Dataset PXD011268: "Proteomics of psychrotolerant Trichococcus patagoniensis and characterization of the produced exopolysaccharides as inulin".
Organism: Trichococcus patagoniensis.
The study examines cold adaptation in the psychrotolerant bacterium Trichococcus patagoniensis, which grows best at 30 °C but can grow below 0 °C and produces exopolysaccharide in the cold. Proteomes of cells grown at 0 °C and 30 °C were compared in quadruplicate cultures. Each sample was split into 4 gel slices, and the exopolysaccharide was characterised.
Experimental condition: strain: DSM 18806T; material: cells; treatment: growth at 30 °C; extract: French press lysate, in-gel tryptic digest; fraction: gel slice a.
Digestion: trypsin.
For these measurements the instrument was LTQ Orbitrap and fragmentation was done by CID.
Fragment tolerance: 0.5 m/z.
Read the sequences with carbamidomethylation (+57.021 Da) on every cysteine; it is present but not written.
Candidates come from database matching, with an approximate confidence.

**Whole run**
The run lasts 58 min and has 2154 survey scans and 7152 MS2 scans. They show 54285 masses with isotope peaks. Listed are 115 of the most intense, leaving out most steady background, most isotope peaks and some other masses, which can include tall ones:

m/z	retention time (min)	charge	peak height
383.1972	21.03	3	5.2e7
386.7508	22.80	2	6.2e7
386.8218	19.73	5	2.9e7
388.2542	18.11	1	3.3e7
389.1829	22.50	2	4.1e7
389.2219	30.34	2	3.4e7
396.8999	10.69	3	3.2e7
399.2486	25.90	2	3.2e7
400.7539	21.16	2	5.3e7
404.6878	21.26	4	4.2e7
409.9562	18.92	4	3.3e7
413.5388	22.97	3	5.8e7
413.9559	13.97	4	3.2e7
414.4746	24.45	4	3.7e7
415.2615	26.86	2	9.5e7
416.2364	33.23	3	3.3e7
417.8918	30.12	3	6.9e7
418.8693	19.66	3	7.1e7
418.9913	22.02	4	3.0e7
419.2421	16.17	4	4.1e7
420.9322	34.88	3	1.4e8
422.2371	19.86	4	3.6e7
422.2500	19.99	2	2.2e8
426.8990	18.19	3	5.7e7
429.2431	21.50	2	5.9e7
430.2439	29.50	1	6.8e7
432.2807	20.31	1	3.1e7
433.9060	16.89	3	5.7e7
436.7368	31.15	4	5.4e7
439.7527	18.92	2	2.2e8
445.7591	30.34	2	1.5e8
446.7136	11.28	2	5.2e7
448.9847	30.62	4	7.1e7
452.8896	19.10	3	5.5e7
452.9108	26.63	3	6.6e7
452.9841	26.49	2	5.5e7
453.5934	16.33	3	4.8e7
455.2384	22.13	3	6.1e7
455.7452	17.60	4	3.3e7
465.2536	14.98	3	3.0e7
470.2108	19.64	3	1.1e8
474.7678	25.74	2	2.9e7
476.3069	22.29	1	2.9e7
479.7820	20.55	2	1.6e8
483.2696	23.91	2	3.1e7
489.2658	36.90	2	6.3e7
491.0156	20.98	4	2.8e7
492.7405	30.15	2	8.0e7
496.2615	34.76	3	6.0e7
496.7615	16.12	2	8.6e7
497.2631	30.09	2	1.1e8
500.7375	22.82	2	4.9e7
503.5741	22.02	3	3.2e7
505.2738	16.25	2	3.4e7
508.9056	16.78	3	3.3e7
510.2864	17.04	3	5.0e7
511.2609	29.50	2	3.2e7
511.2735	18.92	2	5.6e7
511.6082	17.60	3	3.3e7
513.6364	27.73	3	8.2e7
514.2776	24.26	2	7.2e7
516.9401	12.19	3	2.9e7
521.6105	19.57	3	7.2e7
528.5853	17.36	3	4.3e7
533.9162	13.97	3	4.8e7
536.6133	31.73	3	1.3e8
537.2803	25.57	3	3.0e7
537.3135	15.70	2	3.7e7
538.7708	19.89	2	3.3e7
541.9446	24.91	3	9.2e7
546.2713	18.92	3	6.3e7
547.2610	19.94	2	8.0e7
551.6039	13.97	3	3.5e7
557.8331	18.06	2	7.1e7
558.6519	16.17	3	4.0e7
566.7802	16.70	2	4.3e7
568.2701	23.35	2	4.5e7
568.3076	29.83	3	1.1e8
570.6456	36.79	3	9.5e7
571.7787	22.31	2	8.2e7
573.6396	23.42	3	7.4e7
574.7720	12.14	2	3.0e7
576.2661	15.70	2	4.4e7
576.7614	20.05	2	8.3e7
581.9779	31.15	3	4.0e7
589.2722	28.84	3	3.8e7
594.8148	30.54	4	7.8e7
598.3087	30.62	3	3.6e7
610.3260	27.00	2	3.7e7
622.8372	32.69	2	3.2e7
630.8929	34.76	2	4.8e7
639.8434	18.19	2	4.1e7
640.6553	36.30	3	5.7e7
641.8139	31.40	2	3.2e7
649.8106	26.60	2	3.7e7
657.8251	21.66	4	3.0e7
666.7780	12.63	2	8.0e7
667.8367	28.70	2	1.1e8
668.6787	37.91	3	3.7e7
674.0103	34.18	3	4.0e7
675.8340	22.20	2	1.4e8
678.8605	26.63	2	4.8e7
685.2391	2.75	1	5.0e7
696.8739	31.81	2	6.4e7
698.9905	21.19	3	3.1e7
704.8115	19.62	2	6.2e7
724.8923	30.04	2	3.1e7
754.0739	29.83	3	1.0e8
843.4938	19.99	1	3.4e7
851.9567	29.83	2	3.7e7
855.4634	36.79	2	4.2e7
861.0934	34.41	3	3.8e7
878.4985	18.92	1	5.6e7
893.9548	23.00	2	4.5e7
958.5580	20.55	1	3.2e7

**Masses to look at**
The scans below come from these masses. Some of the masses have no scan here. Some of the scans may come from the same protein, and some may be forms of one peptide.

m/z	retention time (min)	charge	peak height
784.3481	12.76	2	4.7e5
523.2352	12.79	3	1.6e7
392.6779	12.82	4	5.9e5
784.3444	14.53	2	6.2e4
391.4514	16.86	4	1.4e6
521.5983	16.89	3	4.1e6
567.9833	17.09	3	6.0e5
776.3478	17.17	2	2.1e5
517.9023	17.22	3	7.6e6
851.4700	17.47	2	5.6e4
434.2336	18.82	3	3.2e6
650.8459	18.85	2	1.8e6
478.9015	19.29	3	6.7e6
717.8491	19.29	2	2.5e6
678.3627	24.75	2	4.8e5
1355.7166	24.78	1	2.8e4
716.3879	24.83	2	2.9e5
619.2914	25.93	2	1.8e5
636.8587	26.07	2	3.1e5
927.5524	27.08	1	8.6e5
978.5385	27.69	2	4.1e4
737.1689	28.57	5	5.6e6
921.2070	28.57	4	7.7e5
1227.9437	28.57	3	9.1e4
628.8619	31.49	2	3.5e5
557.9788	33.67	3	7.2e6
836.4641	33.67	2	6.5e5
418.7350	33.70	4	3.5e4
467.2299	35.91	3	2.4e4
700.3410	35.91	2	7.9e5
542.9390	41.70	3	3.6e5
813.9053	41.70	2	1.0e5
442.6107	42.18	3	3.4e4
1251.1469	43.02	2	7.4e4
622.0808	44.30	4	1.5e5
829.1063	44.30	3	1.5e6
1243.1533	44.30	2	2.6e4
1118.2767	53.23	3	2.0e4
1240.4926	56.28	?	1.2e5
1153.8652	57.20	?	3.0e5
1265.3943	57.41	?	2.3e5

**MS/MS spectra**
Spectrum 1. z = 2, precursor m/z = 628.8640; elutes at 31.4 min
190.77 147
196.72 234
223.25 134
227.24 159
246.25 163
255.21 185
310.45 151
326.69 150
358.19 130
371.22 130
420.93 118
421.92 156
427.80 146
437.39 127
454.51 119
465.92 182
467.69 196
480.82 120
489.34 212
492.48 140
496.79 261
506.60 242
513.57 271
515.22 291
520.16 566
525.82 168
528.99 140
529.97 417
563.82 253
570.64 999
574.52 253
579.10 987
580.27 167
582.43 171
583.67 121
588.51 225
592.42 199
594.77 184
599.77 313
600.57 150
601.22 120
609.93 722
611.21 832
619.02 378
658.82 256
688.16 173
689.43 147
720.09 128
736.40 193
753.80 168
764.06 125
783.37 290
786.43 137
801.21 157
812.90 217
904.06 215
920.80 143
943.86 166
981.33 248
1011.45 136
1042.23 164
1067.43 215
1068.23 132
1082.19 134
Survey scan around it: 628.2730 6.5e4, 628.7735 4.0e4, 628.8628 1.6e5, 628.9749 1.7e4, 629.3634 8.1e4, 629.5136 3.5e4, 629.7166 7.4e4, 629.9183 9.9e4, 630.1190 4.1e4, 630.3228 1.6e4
Top candidate: MILLQGQNLAR
Certainty: 0.90
Labelled peaks: 246.25 (y2), 601.22 (y5), 786.43 (y7), 358.19 (b3), 1011.45 (b9), 227.24 (b2-H2O), 582.43 (b5-NH3)

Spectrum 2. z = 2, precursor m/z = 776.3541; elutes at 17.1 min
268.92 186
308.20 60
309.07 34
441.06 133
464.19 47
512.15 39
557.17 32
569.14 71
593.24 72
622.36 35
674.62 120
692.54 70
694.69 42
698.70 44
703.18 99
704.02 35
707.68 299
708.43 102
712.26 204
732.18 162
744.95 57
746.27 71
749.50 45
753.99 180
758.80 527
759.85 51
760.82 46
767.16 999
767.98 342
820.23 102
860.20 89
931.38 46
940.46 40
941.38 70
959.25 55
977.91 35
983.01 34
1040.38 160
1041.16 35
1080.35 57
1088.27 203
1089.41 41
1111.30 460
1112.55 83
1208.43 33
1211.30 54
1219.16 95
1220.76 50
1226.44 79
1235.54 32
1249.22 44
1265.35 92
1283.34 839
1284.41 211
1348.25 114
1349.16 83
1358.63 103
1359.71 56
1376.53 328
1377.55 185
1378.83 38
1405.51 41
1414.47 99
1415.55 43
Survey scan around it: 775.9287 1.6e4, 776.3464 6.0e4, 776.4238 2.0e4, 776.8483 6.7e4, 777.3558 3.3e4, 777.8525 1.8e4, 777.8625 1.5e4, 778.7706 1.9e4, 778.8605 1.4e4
Top candidate: HMGDAGYKVEMEGK
Certainty: 0.99
Labelled peaks: 464.19 (y4), 593.24 (y5), 820.23 (y7), 1040.38 (y9), 1111.30 (y10), 1226.44 (y11), 1283.34 (y12), 1414.47 (y13), 707.68 (y13++), 268.92 (b2), 441.06 (b4), 512.15 (b5), 569.14 (b6), 732.18 (b7), 860.20 (b8), 959.25 (b9), 1088.27 (b10), 1219.16 (b11), 1348.25 (b12), 674.62 (b12++), 1405.51 (b13), 703.18 (b13++), 1208.43 (y11-H2O), 1265.35 (y12-H2O), 941.38 (b9-H2O), 767.16 (p-H2O++), 1089.41 (b10 iso1), 1284.41 (y12 iso1), 1349.16 (b12 iso1), 1415.55 (y13 iso1)

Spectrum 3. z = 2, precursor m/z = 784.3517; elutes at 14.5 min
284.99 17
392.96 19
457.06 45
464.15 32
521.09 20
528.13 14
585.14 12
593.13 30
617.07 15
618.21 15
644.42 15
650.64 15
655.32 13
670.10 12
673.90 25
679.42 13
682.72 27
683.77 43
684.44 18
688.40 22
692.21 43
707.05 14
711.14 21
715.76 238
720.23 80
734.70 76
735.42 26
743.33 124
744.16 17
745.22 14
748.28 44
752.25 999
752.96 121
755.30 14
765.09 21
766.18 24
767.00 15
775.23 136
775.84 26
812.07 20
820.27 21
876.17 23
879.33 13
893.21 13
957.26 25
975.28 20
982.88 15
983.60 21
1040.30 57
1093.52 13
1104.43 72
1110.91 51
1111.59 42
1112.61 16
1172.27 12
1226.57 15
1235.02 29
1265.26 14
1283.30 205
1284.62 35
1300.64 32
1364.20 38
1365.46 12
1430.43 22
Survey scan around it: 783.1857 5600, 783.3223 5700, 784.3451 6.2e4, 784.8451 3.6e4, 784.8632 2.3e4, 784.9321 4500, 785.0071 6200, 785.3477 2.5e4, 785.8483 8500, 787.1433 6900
Against scan 2, the neutral mass is about 16.00 Da heavier. Recurring here: scan 2's y4, y5, y7, y9, y10 and y12. Shifted by that mass: scan 2's b4 to 457.06, b7 to 748.28, b8 to 876.17, b10 to 1104.43, y13 to 1430.43.
Top candidate: HM[Oxidation]GDAGYKVEMEGK
Certainty: 0.99
Labelled peaks: 464.15 (y4), 593.13 (y5), 692.21 (y6), 820.27 (y7), 1040.30 (y9), 1111.59 (y10), 1283.30 (y12), 1430.43 (y13), 715.76 (y13++), 457.06 (b4), 748.28 (b7), 876.17 (b8), 1104.43 (b10), 957.26 (b9-H2O), 720.23 (a7), 775.23 (p-H2O++), 1112.61 (y10 iso1)

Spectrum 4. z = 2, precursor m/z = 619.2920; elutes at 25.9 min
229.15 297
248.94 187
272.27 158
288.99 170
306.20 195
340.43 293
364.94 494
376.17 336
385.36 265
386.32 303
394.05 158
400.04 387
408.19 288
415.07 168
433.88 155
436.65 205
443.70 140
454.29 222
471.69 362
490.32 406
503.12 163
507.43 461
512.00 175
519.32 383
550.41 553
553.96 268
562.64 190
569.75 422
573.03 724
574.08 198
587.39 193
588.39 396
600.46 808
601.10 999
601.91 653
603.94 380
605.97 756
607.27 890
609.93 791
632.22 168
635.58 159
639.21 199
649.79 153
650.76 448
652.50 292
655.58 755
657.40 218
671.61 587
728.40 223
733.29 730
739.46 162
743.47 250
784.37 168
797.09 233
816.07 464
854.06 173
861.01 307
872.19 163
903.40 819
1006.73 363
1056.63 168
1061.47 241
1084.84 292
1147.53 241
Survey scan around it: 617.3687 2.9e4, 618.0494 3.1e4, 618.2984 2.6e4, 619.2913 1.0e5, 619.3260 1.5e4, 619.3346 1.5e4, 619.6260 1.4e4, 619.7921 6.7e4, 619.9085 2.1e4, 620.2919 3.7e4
Top candidate: GNYSYYLTEK
Certainty: 0.45
Labelled peaks: 490.32 (y4), 903.40 (y7), 394.05 (a4), 609.93 (p-H2O++)

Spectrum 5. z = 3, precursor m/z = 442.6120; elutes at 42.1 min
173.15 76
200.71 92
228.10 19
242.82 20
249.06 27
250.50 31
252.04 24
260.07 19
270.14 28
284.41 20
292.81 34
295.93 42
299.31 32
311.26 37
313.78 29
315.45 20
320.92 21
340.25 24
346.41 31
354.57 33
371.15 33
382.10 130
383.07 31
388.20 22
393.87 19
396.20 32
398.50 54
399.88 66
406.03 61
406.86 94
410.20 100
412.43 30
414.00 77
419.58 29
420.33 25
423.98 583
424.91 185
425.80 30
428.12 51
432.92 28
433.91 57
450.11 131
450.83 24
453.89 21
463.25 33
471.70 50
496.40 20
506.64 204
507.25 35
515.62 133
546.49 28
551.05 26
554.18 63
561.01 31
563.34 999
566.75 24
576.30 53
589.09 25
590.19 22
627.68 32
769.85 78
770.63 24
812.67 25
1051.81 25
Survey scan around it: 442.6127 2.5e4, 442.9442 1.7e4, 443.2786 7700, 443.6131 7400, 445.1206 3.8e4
Top candidate: SIISEIPLLKGR
Certainty: 0.85
Labelled peaks: 463.25 (y8++), 506.64 (y9++), 563.34 (y10++), 173.15 (a2)

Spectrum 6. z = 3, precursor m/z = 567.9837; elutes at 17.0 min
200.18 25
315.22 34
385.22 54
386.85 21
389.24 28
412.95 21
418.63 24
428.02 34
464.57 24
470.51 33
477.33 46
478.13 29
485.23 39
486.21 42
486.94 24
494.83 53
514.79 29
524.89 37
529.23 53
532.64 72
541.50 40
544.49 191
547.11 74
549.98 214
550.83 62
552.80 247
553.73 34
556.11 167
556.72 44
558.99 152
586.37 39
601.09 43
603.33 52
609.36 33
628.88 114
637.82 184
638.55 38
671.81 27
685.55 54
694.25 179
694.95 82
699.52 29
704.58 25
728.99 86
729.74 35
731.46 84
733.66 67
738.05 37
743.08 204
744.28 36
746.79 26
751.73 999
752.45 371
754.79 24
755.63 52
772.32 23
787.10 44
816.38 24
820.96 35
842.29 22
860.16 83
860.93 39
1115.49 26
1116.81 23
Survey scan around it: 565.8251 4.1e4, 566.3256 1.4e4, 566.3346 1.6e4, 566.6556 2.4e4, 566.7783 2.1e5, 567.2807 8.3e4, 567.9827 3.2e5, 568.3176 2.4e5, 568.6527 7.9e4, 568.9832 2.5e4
Top candidate: AKDLGTQKEQTIT[Formyl]IK
Certainty: 0.80
Alternative assignments: AKDLGTQKEQT[Formyl]ITIK, probability 0.10
Labelled peaks, taking the likeliest candidate: 389.24 (y3), 603.33 (y5), 731.46 (y6), 860.16 (y7), 494.83 (y8++), 558.99 (y9++), 609.36 (y10++), 637.82 (y11++), 694.25 (y12++), 751.73 (y13++), 544.49 (y14+++), 200.18 (b2), 315.22 (b3), 628.88 (y11-H2O++), 743.08 (y13-H2O++), 549.98 (y9-H2O++ or b10++)

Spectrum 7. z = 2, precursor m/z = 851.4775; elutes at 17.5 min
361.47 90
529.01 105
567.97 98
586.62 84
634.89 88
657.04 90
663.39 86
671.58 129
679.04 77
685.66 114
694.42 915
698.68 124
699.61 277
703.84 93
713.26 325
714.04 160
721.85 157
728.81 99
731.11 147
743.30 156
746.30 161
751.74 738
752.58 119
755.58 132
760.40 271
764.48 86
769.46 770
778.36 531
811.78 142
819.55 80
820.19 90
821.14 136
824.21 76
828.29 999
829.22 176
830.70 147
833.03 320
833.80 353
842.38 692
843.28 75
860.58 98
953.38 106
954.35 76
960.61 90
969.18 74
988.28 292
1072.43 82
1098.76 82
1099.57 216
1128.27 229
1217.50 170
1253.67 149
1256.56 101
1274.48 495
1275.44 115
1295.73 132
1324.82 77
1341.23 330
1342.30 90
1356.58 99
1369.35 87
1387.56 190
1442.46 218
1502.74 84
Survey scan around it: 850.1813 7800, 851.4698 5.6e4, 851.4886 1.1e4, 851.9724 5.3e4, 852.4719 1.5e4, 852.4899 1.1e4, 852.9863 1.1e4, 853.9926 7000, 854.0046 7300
Top candidate: AKDLGTQKEQT[Formyl]ITIK
Certainty: 0.65
Alternative assignments: AKDLGTQKEQTIT[Formyl]IK, probability 0.20
Labelled peaks, taking the likeliest candidate: 731.11 (y6), 988.28 (y8), 1217.50 (y10), 1274.48 (y11), 1387.56 (y12), 694.42 (y12++), 1502.74 (y13), 751.74 (y13++), 1341.23 (b12), 1442.46 (b13), 721.85 (b13++), 778.36 (b14++), 1256.56 (y11-H2O), 567.97 (b6-H2O), 824.21 (b8-H2O), 953.38 (b9-H2O), 842.38 (p-H2O++), 1275.44 (y11 iso1), 1342.30 (b12 iso1)

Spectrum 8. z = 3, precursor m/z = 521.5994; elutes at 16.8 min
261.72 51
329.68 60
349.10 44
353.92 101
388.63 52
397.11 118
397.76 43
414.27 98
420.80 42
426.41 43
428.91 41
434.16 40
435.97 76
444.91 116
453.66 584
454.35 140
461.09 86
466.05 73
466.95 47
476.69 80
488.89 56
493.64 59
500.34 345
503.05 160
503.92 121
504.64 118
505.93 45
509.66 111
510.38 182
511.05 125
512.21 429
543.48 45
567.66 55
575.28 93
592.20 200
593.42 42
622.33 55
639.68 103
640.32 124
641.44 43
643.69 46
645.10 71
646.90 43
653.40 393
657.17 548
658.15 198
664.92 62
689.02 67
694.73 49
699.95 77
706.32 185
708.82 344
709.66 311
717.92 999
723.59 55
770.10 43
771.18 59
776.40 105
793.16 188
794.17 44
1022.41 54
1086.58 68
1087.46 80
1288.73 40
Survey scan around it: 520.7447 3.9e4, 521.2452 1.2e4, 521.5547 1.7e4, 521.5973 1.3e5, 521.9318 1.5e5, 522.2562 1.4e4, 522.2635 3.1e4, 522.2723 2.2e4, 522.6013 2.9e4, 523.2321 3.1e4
Top candidate: KENGIDLSNDKMAK
Certainty: 0.99
Labelled peaks: 349.10 (y3), 592.20 (y5), 706.32 (y6), 793.16 (y7), 397.11 (y7++), 453.66 (y8++), 511.05 (y9++), 567.66 (y10++), 653.40 (y12++), 717.92 (y13++), 657.17 (b6), 1086.58 (b10), 708.82 (b13++), 575.28 (y5-NH3), 444.91 (y8-H2O++), 640.32 (b6-NH3), 353.92 (y6++ or b3-H2O), 641.44 (b6-NH3 iso1), 658.15 (b6 iso1), 794.17 (y7 iso1)

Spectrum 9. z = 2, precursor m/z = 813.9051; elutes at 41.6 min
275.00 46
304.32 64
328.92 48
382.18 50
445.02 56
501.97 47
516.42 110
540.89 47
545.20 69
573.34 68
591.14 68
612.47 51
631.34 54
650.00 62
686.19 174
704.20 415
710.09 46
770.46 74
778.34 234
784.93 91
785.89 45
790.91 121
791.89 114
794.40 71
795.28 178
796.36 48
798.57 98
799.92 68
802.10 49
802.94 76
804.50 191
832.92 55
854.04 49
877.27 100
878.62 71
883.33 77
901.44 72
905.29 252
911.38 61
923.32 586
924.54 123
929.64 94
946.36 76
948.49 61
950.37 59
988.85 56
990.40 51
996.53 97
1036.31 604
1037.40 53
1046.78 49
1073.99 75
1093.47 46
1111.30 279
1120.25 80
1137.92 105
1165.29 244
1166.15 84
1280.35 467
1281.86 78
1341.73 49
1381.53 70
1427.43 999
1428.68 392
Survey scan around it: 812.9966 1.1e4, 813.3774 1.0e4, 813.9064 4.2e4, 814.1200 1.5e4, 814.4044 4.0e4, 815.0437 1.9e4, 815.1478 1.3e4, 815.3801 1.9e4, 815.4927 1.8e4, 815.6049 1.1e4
Top candidate: AKFDEIT[Formyl]YDLVER
Certainty: 0.90
Labelled peaks: 516.42 (y4), 631.34 (y5), 794.40 (y6), 923.32 (y7), 1036.31 (y8), 1165.29 (y9), 1280.35 (y10), 1427.43 (y11), 778.34 (y12++), 591.14 (b5), 704.20 (b6), 996.53 (b8), 1111.30 (b9), 905.29 (y7-H2O), 328.92 (b3-H2O), 445.02 (b4-NH3), 686.19 (b6-H2O), 1093.47 (b9-H2O), 804.50 (p-H2O++), 1037.40 (y8 iso1), 1166.15 (y9 iso1)

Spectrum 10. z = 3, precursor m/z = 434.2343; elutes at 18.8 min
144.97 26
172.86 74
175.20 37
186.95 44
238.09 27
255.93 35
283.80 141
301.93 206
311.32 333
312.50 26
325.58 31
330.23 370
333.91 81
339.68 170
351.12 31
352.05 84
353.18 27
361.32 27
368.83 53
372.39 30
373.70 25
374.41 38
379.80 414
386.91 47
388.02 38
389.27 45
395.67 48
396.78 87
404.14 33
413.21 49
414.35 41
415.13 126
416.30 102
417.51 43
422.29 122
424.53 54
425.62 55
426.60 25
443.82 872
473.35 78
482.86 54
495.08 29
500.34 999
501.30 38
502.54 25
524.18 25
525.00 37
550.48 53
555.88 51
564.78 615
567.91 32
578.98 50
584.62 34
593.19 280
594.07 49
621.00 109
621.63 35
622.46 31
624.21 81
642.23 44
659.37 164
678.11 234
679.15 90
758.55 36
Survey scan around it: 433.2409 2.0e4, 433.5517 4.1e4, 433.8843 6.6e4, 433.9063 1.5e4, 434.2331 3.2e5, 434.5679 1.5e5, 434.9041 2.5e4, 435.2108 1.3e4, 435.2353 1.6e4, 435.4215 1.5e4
Top candidate: N[Deamidated]GEIQVGEVAKR
Certainty: 0.99
Labelled peaks: 175.20 (y1), 473.35 (y4), 659.37 (y6), 330.23 (y6++), 758.55 (y7), 379.80 (y7++), 443.82 (y8++), 500.34 (y9++), 333.91 (y9+++), 564.78 (y10++), 593.19 (y11++), 172.86 (b2), 415.13 (b4), 642.23 (b6), 624.21 (b6-H2O), 144.97 (a2), 301.93 (b3 or y5++)

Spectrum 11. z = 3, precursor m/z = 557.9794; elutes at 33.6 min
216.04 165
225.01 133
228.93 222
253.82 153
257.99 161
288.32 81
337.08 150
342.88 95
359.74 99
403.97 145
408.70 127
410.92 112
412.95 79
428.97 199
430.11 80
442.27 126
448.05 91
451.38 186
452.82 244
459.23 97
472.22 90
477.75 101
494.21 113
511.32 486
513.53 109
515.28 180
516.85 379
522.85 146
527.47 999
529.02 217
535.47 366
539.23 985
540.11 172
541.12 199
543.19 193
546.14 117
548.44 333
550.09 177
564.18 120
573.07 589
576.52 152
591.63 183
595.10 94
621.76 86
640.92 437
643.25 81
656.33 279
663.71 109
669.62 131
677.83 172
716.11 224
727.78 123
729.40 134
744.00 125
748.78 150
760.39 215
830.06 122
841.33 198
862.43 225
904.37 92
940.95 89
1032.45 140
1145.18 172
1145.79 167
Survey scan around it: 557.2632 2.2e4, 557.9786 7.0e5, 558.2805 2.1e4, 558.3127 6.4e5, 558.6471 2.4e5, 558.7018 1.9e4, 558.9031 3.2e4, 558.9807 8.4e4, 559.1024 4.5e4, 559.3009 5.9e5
Top candidate: TLGRFQLTDIPSAPR
Certainty: 0.99
Labelled peaks: 527.47 (y5), 428.97 (y8++), 729.40 (y13++), 288.32 (b5++), 408.70 (b7++), 459.23 (b8++), 1032.45 (b9), 516.85 (b9++), 1145.79 (b10), 573.07 (b10++), 621.76 (b11++)

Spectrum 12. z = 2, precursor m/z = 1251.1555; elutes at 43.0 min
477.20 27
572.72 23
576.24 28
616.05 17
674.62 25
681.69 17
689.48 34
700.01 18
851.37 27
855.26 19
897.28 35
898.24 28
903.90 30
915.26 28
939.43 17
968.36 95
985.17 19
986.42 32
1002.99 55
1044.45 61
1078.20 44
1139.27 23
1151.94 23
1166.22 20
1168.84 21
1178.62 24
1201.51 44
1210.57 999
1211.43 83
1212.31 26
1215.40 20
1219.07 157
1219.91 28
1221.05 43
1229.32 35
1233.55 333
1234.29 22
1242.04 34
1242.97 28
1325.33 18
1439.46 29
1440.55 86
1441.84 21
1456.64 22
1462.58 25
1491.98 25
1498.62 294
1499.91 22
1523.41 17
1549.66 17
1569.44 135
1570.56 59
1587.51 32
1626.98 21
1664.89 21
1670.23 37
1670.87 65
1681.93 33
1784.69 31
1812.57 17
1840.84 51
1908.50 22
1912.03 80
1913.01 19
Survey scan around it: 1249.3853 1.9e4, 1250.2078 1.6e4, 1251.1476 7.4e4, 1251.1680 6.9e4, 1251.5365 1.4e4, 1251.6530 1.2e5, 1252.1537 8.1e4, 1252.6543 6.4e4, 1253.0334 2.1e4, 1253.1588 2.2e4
Top candidate: QAM[Oxidation]KDAGLTAPEIDEIILVGGSTR
Certainty: 0.99
Labelled peaks: 477.20 (y5), 576.24 (y6), 689.48 (y7), 1044.45 (y10), 1498.62 (y14), 1670.87 (y16), 1840.84 (y18), 1912.03 (y19), 1078.20 (y21++), 1229.32 (b12), 897.28 (y9-H2O), 986.42 (b10-NH3), 1439.46 (b14-H2O), 1440.55 (b14-NH3), 1201.51 (a12), 1784.69 (a17), 1569.44 (b15-NH3 or y15), 1242.04 (p-H2O++), 1913.01 (y19 iso1)

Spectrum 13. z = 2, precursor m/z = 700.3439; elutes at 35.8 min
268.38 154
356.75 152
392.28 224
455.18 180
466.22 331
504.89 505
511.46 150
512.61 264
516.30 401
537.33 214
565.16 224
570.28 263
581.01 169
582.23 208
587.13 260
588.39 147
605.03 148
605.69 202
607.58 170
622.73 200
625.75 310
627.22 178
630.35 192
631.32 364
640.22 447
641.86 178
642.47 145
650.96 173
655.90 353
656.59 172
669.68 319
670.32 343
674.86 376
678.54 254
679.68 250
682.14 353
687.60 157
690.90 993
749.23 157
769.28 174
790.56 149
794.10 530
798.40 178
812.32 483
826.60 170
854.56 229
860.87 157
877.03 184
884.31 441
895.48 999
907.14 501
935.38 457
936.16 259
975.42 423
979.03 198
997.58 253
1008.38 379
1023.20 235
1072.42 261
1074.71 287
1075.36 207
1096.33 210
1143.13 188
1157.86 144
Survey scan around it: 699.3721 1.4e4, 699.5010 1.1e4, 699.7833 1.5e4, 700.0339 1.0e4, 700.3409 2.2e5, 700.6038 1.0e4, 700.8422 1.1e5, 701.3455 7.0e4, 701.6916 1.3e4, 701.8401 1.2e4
Relative to scan 9, this peptide measures about 227.12 Da lighter. Recurring here: scan 9's y4, y5 and y6. Shifted by that mass: scan 9's b8 to 769.28 (b6 here), b9 to 884.31 (b7 here).
Top candidate: FDEITYDLVER
Certainty: 0.99
Labelled peaks: 516.30 (y4), 631.32 (y5), 794.10 (y6), 895.48 (y7), 1008.38 (y8), 504.89 (y8++), 392.28 (b3), 769.28 (b6), 884.31 (b7), 997.58 (b8), 1096.33 (b9), 690.90 (p-H2O++)

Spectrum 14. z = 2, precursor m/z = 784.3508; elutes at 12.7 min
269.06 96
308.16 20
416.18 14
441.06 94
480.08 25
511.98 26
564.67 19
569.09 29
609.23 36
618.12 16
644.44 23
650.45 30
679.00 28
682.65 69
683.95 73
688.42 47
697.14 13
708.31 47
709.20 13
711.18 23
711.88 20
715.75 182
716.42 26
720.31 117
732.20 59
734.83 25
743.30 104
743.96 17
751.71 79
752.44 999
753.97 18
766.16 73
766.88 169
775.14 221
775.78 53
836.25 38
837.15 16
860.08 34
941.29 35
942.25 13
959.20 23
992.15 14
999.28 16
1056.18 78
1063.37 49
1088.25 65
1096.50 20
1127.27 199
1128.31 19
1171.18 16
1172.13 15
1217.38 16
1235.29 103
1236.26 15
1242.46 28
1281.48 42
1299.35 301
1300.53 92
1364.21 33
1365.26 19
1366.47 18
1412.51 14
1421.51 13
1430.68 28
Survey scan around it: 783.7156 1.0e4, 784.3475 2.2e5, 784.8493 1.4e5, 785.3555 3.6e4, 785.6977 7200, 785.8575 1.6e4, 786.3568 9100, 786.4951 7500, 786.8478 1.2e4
Relative to scan 2, the neutral mass is about 15.99 Da heavier. Recurring here: that scan's b2, b4, b5, b6, b7, b8, b9 and b10. Shifted by that mass: scan 2's b11 to 1235.29, b12 to 1364.21, y4 to 480.08, y7 to 836.25, y9 to 1056.18.
Top candidate: HMGDAGYKVEM[Oxidation]EGK
Certainty: 0.99
Labelled peaks: 480.08 (y4), 708.31 (y6), 836.25 (y7), 1056.18 (y9), 1127.27 (y10), 1242.46 (y11), 1299.35 (y12), 715.75 (y13++), 269.06 (b2), 441.06 (b4), 511.98 (b5), 569.09 (b6), 732.20 (b7), 860.08 (b8), 959.20 (b9), 1088.25 (b10), 1235.29 (b11), 1364.21 (b12), 1281.48 (y12-H2O), 941.29 (b9-H2O), 775.14 (p-H2O++), 709.20 (y6 iso1), 837.15 (y7 iso1), 1128.31 (y10 iso1), 1236.26 (b11 iso1), 1300.53 (y12 iso1), 1365.26 (b12 iso1)

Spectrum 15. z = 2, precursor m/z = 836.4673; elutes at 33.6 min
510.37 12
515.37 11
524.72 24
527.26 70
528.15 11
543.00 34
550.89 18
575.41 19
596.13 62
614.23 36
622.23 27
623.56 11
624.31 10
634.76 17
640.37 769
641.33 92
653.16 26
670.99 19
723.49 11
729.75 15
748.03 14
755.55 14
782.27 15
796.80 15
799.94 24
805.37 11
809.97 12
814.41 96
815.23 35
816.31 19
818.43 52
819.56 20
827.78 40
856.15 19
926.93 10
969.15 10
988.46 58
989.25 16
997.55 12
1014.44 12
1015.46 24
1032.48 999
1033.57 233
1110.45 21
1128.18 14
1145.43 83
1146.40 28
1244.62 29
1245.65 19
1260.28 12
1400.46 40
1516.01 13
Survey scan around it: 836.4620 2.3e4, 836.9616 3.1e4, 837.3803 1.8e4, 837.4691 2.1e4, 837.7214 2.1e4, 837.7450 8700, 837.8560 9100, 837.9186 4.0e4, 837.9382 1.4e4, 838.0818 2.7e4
The same neutral mass as scan 11, at another charge and at about the same time. The peaks in common include that scan's b9, b10 and y5.
Top candidate: TLGRFQLTDIPSAPR
Certainty: 0.99
Labelled peaks: 527.26 (y5), 640.37 (y6), 1244.62 (y11), 1032.48 (b9), 1145.43 (b10), 622.23 (y6-H2O), 1015.46 (b9-NH3), 528.15 (y5 iso1), 641.33 (y6 iso1), 1033.57 (b9 iso1), 1146.40 (b10 iso1), 1245.65 (y11 iso1)

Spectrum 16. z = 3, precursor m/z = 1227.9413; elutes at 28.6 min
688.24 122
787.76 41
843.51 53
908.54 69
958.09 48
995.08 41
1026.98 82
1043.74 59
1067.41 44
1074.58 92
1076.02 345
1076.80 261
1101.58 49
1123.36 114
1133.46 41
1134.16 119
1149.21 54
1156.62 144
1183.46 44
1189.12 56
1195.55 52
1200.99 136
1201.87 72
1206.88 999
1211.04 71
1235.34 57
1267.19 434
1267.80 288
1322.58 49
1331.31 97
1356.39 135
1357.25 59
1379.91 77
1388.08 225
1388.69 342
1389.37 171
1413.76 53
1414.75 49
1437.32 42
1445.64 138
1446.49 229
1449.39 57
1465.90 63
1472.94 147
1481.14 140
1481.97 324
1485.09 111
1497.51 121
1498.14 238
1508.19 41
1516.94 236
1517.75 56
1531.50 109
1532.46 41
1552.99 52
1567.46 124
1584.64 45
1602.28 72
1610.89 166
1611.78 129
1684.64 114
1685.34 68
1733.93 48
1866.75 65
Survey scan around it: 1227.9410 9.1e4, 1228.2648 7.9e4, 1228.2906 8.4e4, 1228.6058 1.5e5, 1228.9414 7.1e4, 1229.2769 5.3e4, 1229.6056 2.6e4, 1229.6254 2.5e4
Top candidate: SQVFSTAADNQPAVDVHVLQGERPM[Oxidation]ANDNKTLGR
Certainty: 0.99
Labelled peaks: 688.24 (y6), 1388.69 (y12), 908.54 (y16++), 958.09 (y17++), 1026.98 (y18++), 1076.02 (y19++), 1133.46 (y20++), 1267.19 (y23++), 1331.31 (y24++), 1388.08 (y25++), 1445.64 (y26++), 1481.14 (y27++), 1516.94 (y28++), 1567.46 (y29++), 1610.89 (y30++), 1684.64 (y31++), 1123.36 (y31+++), 1733.93 (y32++), 1156.62 (y32+++), 1531.50 (b15), 1866.75 (b18), 1498.14 (b28++), 1532.46 (b15 iso1)

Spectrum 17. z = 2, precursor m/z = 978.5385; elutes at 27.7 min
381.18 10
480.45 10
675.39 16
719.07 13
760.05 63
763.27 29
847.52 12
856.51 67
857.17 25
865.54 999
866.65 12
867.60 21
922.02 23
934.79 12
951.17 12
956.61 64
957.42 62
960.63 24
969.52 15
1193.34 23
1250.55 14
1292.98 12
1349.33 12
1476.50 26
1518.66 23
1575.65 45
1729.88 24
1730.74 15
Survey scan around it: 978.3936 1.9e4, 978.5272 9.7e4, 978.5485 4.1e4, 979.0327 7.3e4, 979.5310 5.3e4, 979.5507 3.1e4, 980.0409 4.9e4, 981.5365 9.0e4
Top candidate: IIPNPEGNRTTPSVVSFK
Certainty: 0.90
Labelled peaks: 381.18 (y3), 763.27 (y7), 1518.66 (y14), 760.05 (y14++), 1729.88 (y16), 865.54 (y16++), 922.02 (y17++), 1193.34 (b11), 1476.50 (b14), 1575.65 (b15), 856.51 (y16-H2O++), 1730.74 (y16 iso1)

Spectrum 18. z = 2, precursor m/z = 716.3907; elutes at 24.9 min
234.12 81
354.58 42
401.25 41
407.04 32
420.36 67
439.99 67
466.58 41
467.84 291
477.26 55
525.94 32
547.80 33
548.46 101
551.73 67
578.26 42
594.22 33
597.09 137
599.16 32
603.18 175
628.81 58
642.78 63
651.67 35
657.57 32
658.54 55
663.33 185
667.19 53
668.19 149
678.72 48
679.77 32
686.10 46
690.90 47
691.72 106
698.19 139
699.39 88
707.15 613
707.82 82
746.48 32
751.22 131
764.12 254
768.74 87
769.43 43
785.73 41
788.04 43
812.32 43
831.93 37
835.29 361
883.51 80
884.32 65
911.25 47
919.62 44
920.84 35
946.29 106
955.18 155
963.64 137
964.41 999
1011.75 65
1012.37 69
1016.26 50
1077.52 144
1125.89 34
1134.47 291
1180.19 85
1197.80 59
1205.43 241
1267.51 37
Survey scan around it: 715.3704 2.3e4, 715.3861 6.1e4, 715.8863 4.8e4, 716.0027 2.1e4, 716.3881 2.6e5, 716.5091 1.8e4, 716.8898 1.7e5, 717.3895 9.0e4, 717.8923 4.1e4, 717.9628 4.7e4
Top candidate: ILAGIEATDAGSVSK
Certainty: 0.99
Labelled peaks: 234.12 (y2), 477.26 (y5), 548.46 (y6), 663.33 (y7), 764.12 (y8), 835.29 (y9), 964.41 (y10), 1077.52 (y11), 1134.47 (y12), 1205.43 (y13), 603.18 (y13++), 597.09 (b6), 668.19 (b7), 769.43 (b8), 955.18 (b10), 1012.37 (b11), 946.29 (y10-H2O), 751.22 (b8-H2O), 1267.51 (b14-H2O), 707.15 (p-H2O++)

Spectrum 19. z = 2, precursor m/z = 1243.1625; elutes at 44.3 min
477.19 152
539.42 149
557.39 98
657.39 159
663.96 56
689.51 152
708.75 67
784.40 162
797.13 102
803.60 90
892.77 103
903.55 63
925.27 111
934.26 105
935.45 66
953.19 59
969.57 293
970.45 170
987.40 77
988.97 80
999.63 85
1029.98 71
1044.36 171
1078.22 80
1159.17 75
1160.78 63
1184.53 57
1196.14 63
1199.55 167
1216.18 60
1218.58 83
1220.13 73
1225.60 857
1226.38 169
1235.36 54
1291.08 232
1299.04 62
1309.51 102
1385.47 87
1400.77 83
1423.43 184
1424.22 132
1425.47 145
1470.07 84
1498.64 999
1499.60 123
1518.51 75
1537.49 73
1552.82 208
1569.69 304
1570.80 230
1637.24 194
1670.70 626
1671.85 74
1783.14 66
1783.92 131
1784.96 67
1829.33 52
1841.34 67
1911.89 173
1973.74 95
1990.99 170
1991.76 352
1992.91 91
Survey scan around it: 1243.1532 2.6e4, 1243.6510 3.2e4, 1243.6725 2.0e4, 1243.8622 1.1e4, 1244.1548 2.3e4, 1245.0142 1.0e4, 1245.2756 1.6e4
Against scan 12, the neutral mass is about 15.99 Da lighter. Recurring here: scan 12's y5, y7, y10, y14, y16, y19 and y21++.
Top candidate: QAMKDAGLTAPEIDEIILVGGSTR
Certainty: 0.99
Labelled peaks: 477.19 (y5), 689.51 (y7), 1044.36 (y10), 1498.64 (y14), 1569.69 (y15), 1670.70 (y16), 1783.92 (y17), 892.77 (y17++), 1911.89 (y19), 1078.22 (y21++), 987.40 (b10), 663.96 (b13++), 784.40 (y8-H2O), 797.13 (b8-H2O), 1309.51 (b13-NH3), 1423.43 (b14-H2O), 1990.99 (b19-H2O), 1991.76 (b19-NH3), 1552.82 (y15-NH3 or b15-H2O), 1499.60 (y14 iso1), 1570.80 (y15 iso1), 1671.85 (y16 iso1), 1784.96 (y17 iso1), 1992.91 (b19-NH3 iso1)

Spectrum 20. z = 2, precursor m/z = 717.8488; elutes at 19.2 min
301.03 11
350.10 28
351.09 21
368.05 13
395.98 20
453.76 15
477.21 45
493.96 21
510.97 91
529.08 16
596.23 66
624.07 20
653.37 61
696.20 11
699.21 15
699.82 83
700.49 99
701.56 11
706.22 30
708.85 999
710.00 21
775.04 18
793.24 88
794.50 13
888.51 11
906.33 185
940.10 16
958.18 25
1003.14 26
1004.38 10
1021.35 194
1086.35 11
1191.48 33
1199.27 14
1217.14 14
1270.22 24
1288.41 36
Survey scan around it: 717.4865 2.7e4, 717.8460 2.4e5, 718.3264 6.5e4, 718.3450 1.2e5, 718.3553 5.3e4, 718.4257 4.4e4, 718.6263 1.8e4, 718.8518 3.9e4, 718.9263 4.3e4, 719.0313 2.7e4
Against scan 8, this peptide measures about 128.09 Da lighter. The peaks in common include scan 8's y6, y7 and y12++. Shifted by that mass: scan 8's b6 to 529.08 (b5 here), b10 to 958.18 (b9 here).
Top candidate: ENGIDLSNDKMAK
Certainty: 0.99
Labelled peaks: 477.21 (y4), 706.22 (y6), 793.24 (y7), 906.33 (y8), 1021.35 (y9), 1191.48 (y11), 596.23 (y11++), 653.37 (y12++), 301.03 (b3), 529.08 (b5), 958.18 (b9), 1086.35 (b10), 1288.41 (b12), 395.98 (b4-H2O), 624.07 (b6-H2O), 510.97 (b5-H2O or y9++), 708.85 (p-H2O++)

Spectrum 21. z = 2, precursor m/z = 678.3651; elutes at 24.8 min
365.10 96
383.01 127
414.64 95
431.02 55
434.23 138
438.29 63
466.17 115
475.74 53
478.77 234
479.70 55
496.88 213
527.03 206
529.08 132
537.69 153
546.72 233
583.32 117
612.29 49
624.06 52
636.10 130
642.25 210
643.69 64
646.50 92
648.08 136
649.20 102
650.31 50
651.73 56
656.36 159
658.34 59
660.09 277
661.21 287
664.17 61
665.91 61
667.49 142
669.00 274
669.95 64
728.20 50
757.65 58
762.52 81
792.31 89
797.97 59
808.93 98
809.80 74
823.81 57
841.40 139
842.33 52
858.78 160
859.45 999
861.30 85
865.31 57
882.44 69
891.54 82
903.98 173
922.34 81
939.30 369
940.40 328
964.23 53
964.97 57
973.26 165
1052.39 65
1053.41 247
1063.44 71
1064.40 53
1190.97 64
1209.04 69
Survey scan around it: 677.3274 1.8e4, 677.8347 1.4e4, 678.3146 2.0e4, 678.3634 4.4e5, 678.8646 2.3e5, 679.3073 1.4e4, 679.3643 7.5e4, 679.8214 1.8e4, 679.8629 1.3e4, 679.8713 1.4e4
Top candidate: [Gln->pyro-Glu]-QAVTNPNTISSIK
Certainty: 0.99
Labelled peaks: 434.23 (y4), 648.08 (y6), 859.45 (y8), 973.26 (y9), 537.69 (y10++), 383.01 (b4), 496.88 (b5), 922.34 (b9), 365.10 (b4-H2O), 669.00 (p-H2O++)

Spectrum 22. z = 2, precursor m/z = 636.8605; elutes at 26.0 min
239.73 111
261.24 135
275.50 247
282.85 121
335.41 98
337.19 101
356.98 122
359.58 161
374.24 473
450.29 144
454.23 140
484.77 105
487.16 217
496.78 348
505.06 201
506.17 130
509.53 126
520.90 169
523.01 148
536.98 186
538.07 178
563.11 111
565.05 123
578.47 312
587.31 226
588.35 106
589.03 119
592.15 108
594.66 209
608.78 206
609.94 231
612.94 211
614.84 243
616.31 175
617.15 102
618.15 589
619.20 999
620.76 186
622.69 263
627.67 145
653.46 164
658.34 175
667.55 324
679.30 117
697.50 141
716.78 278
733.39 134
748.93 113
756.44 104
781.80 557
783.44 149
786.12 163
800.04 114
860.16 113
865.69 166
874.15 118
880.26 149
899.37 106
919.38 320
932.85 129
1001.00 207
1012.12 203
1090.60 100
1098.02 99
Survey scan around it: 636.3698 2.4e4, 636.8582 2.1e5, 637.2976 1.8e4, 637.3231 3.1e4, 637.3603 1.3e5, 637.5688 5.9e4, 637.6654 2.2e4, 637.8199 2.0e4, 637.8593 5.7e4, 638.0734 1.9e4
Top candidate: M[Oxidation]ILLQGQNLAR
Certainty: 0.90
Labelled peaks: 658.34 (y6), 786.12 (y7), 899.37 (y8), 450.29 (y8++), 374.24 (b3), 487.16 (b4), 627.67 (p-H2O++)

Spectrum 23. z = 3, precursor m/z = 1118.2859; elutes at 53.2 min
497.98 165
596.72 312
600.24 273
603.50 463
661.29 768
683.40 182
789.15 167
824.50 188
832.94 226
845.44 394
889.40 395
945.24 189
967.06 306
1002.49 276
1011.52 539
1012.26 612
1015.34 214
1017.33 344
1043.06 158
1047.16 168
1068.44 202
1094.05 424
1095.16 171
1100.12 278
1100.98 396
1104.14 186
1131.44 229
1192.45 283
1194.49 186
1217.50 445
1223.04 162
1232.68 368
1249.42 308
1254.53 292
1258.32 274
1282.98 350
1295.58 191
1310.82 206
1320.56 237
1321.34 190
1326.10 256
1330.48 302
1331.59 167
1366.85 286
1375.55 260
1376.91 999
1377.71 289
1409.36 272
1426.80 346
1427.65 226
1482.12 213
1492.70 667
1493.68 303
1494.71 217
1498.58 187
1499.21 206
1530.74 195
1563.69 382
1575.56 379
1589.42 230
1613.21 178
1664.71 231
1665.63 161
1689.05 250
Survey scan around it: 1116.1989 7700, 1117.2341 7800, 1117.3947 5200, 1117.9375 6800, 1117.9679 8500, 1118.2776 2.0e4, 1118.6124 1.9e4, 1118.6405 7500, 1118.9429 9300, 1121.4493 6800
Top candidate: KDLSGVTSTQISLPFITAGDAGPLHLELTLTR at M+1
Certainty: 0.95
Labelled peaks: 603.50 (y5), 845.44 (y7), 1192.45 (y10), 596.72 (y10++), 1249.42 (y11), 1320.56 (y12), 1492.70 (y14), 1563.69 (y15), 1664.71 (y16), 832.94 (y16++), 1011.52 (y19++), 1068.44 (y20++), 1232.68 (y23++), 1282.98 (y24++), 1326.10 (y25++), 1376.91 (y26++), 1498.58 (y29++), 600.24 (b6), 1017.33 (b10), 1217.50 (b12), 1330.48 (b13), 1254.53 (b25++), 1310.82 (b26++), 1375.55 (b27++), 1482.12 (b29++), 1589.42 (b31++), 1002.49 (y19-H2O++), 1043.06 (b21-H2O++), 889.40 (b9 or y17++), 1331.59 (b13 iso1), 1493.68 (y14 iso1), 1665.63 (y16 iso1)

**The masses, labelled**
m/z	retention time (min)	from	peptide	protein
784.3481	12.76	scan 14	HMGDAGYKVEM[Oxidation]EGK	dnaK
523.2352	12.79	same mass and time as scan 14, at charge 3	HMGDAGYKVEM[Oxidation]EGK	dnaK
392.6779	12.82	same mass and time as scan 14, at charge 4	HMGDAGYKVEM[Oxidation]EGK	dnaK
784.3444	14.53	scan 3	HM[Oxidation]GDAGYKVEMEGK	dnaK
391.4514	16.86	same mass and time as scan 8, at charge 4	KENGIDLSNDKMAK	dnaK
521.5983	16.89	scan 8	KENGIDLSNDKMAK	dnaK
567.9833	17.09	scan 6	AKDLGTQKEQTIT[Formyl]IK (site uncertain)	dnaK
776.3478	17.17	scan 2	HMGDAGYKVEMEGK	dnaK
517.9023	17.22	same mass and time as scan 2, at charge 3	HMGDAGYKVEMEGK	dnaK
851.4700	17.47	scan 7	AKDLGTQKEQT[Formyl]ITIK (site uncertain)	dnaK
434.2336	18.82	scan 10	N[Deamidated]GEIQVGEVAKR	dnaK
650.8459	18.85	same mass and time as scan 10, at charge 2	N[Deamidated]GEIQVGEVAKR	dnaK
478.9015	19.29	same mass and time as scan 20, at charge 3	ENGIDLSNDKMAK	dnaK
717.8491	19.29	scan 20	ENGIDLSNDKMAK	dnaK
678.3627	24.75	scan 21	[Gln->pyro-Glu]-QAVTNPNTISSIK	dnaK
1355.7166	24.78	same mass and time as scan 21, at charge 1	[Gln->pyro-Glu]-QAVTNPNTISSIK	dnaK
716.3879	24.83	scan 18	ILAGIEATDAGSVSK	ATP-binding cassette subfamily F protein 3 (A0A2T5I8A9)
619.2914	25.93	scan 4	GNYSYYLTEK (only a guess)	ATP-binding cassette subfamily F protein 3 (A0A2T5I8A9), if the peptide is right
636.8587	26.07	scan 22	M[Oxidation]ILLQGQNLAR	ATP-binding cassette subfamily F protein 3 (A0A2T5I8A9)
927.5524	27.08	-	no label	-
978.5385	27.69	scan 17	IIPNPEGNRTTPSVVSFK	dnaK
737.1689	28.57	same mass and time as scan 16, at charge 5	SQVFSTAADNQPAVDVHVLQGERPM[Oxidation]ANDNKTLGR	dnaK
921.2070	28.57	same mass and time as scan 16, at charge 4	SQVFSTAADNQPAVDVHVLQGERPM[Oxidation]ANDNKTLGR	dnaK
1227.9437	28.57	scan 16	SQVFSTAADNQPAVDVHVLQGERPM[Oxidation]ANDNKTLGR	dnaK
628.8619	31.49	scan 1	MILLQGQNLAR	ATP-binding cassette subfamily F protein 3 (A0A2T5I8A9)
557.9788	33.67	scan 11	TLGRFQLTDIPSAPR	dnaK
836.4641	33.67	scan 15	TLGRFQLTDIPSAPR	dnaK
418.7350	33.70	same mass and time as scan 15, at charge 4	TLGRFQLTDIPSAPR	dnaK
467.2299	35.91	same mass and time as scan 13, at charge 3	FDEITYDLVER	dnaK
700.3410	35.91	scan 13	FDEITYDLVER	dnaK
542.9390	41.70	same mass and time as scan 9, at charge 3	AKFDEIT[Formyl]YDLVER	dnaK
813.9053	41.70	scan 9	AKFDEIT[Formyl]YDLVER	dnaK
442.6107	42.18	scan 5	SIISEIPLLKGR	ATP-binding cassette subfamily F protein 3 (A0A2T5I8A9)
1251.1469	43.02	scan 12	QAM[Oxidation]KDAGLTAPEIDEIILVGGSTR	dnaK
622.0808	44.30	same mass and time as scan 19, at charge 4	QAMKDAGLTAPEIDEIILVGGSTR	dnaK
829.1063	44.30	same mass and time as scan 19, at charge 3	QAMKDAGLTAPEIDEIILVGGSTR	dnaK
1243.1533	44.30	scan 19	QAMKDAGLTAPEIDEIILVGGSTR	dnaK
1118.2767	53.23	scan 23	KDLSGVTSTQISLPFITAGDAGPLHLELTLTR at M+1	dnaK
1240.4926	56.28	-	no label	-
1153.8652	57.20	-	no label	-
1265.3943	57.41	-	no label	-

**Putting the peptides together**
- Scans 1, 5, 18 and 22: 3 peptides of ATP-binding cassette subfamily F protein 3 (C8U37_1329, A0A2T5I8A9). These scans cover residues 1-11, 48-62 and 375-386 of its 651 residues. Scan 4 may belong here too.
- Scans 2, 3, 6, 7, 8, 9, 10, 11, 12, 13, 14, 15, 16, 17, 19, 20, 21 and 23: 13 peptides of Chaperone protein DnaK (dnaK, A0A2T5ILN3). These scans cover residues 26-68, 70-83, 217-230, 242-286, 293-316, 394-438 and 459-473 of its 606 residues.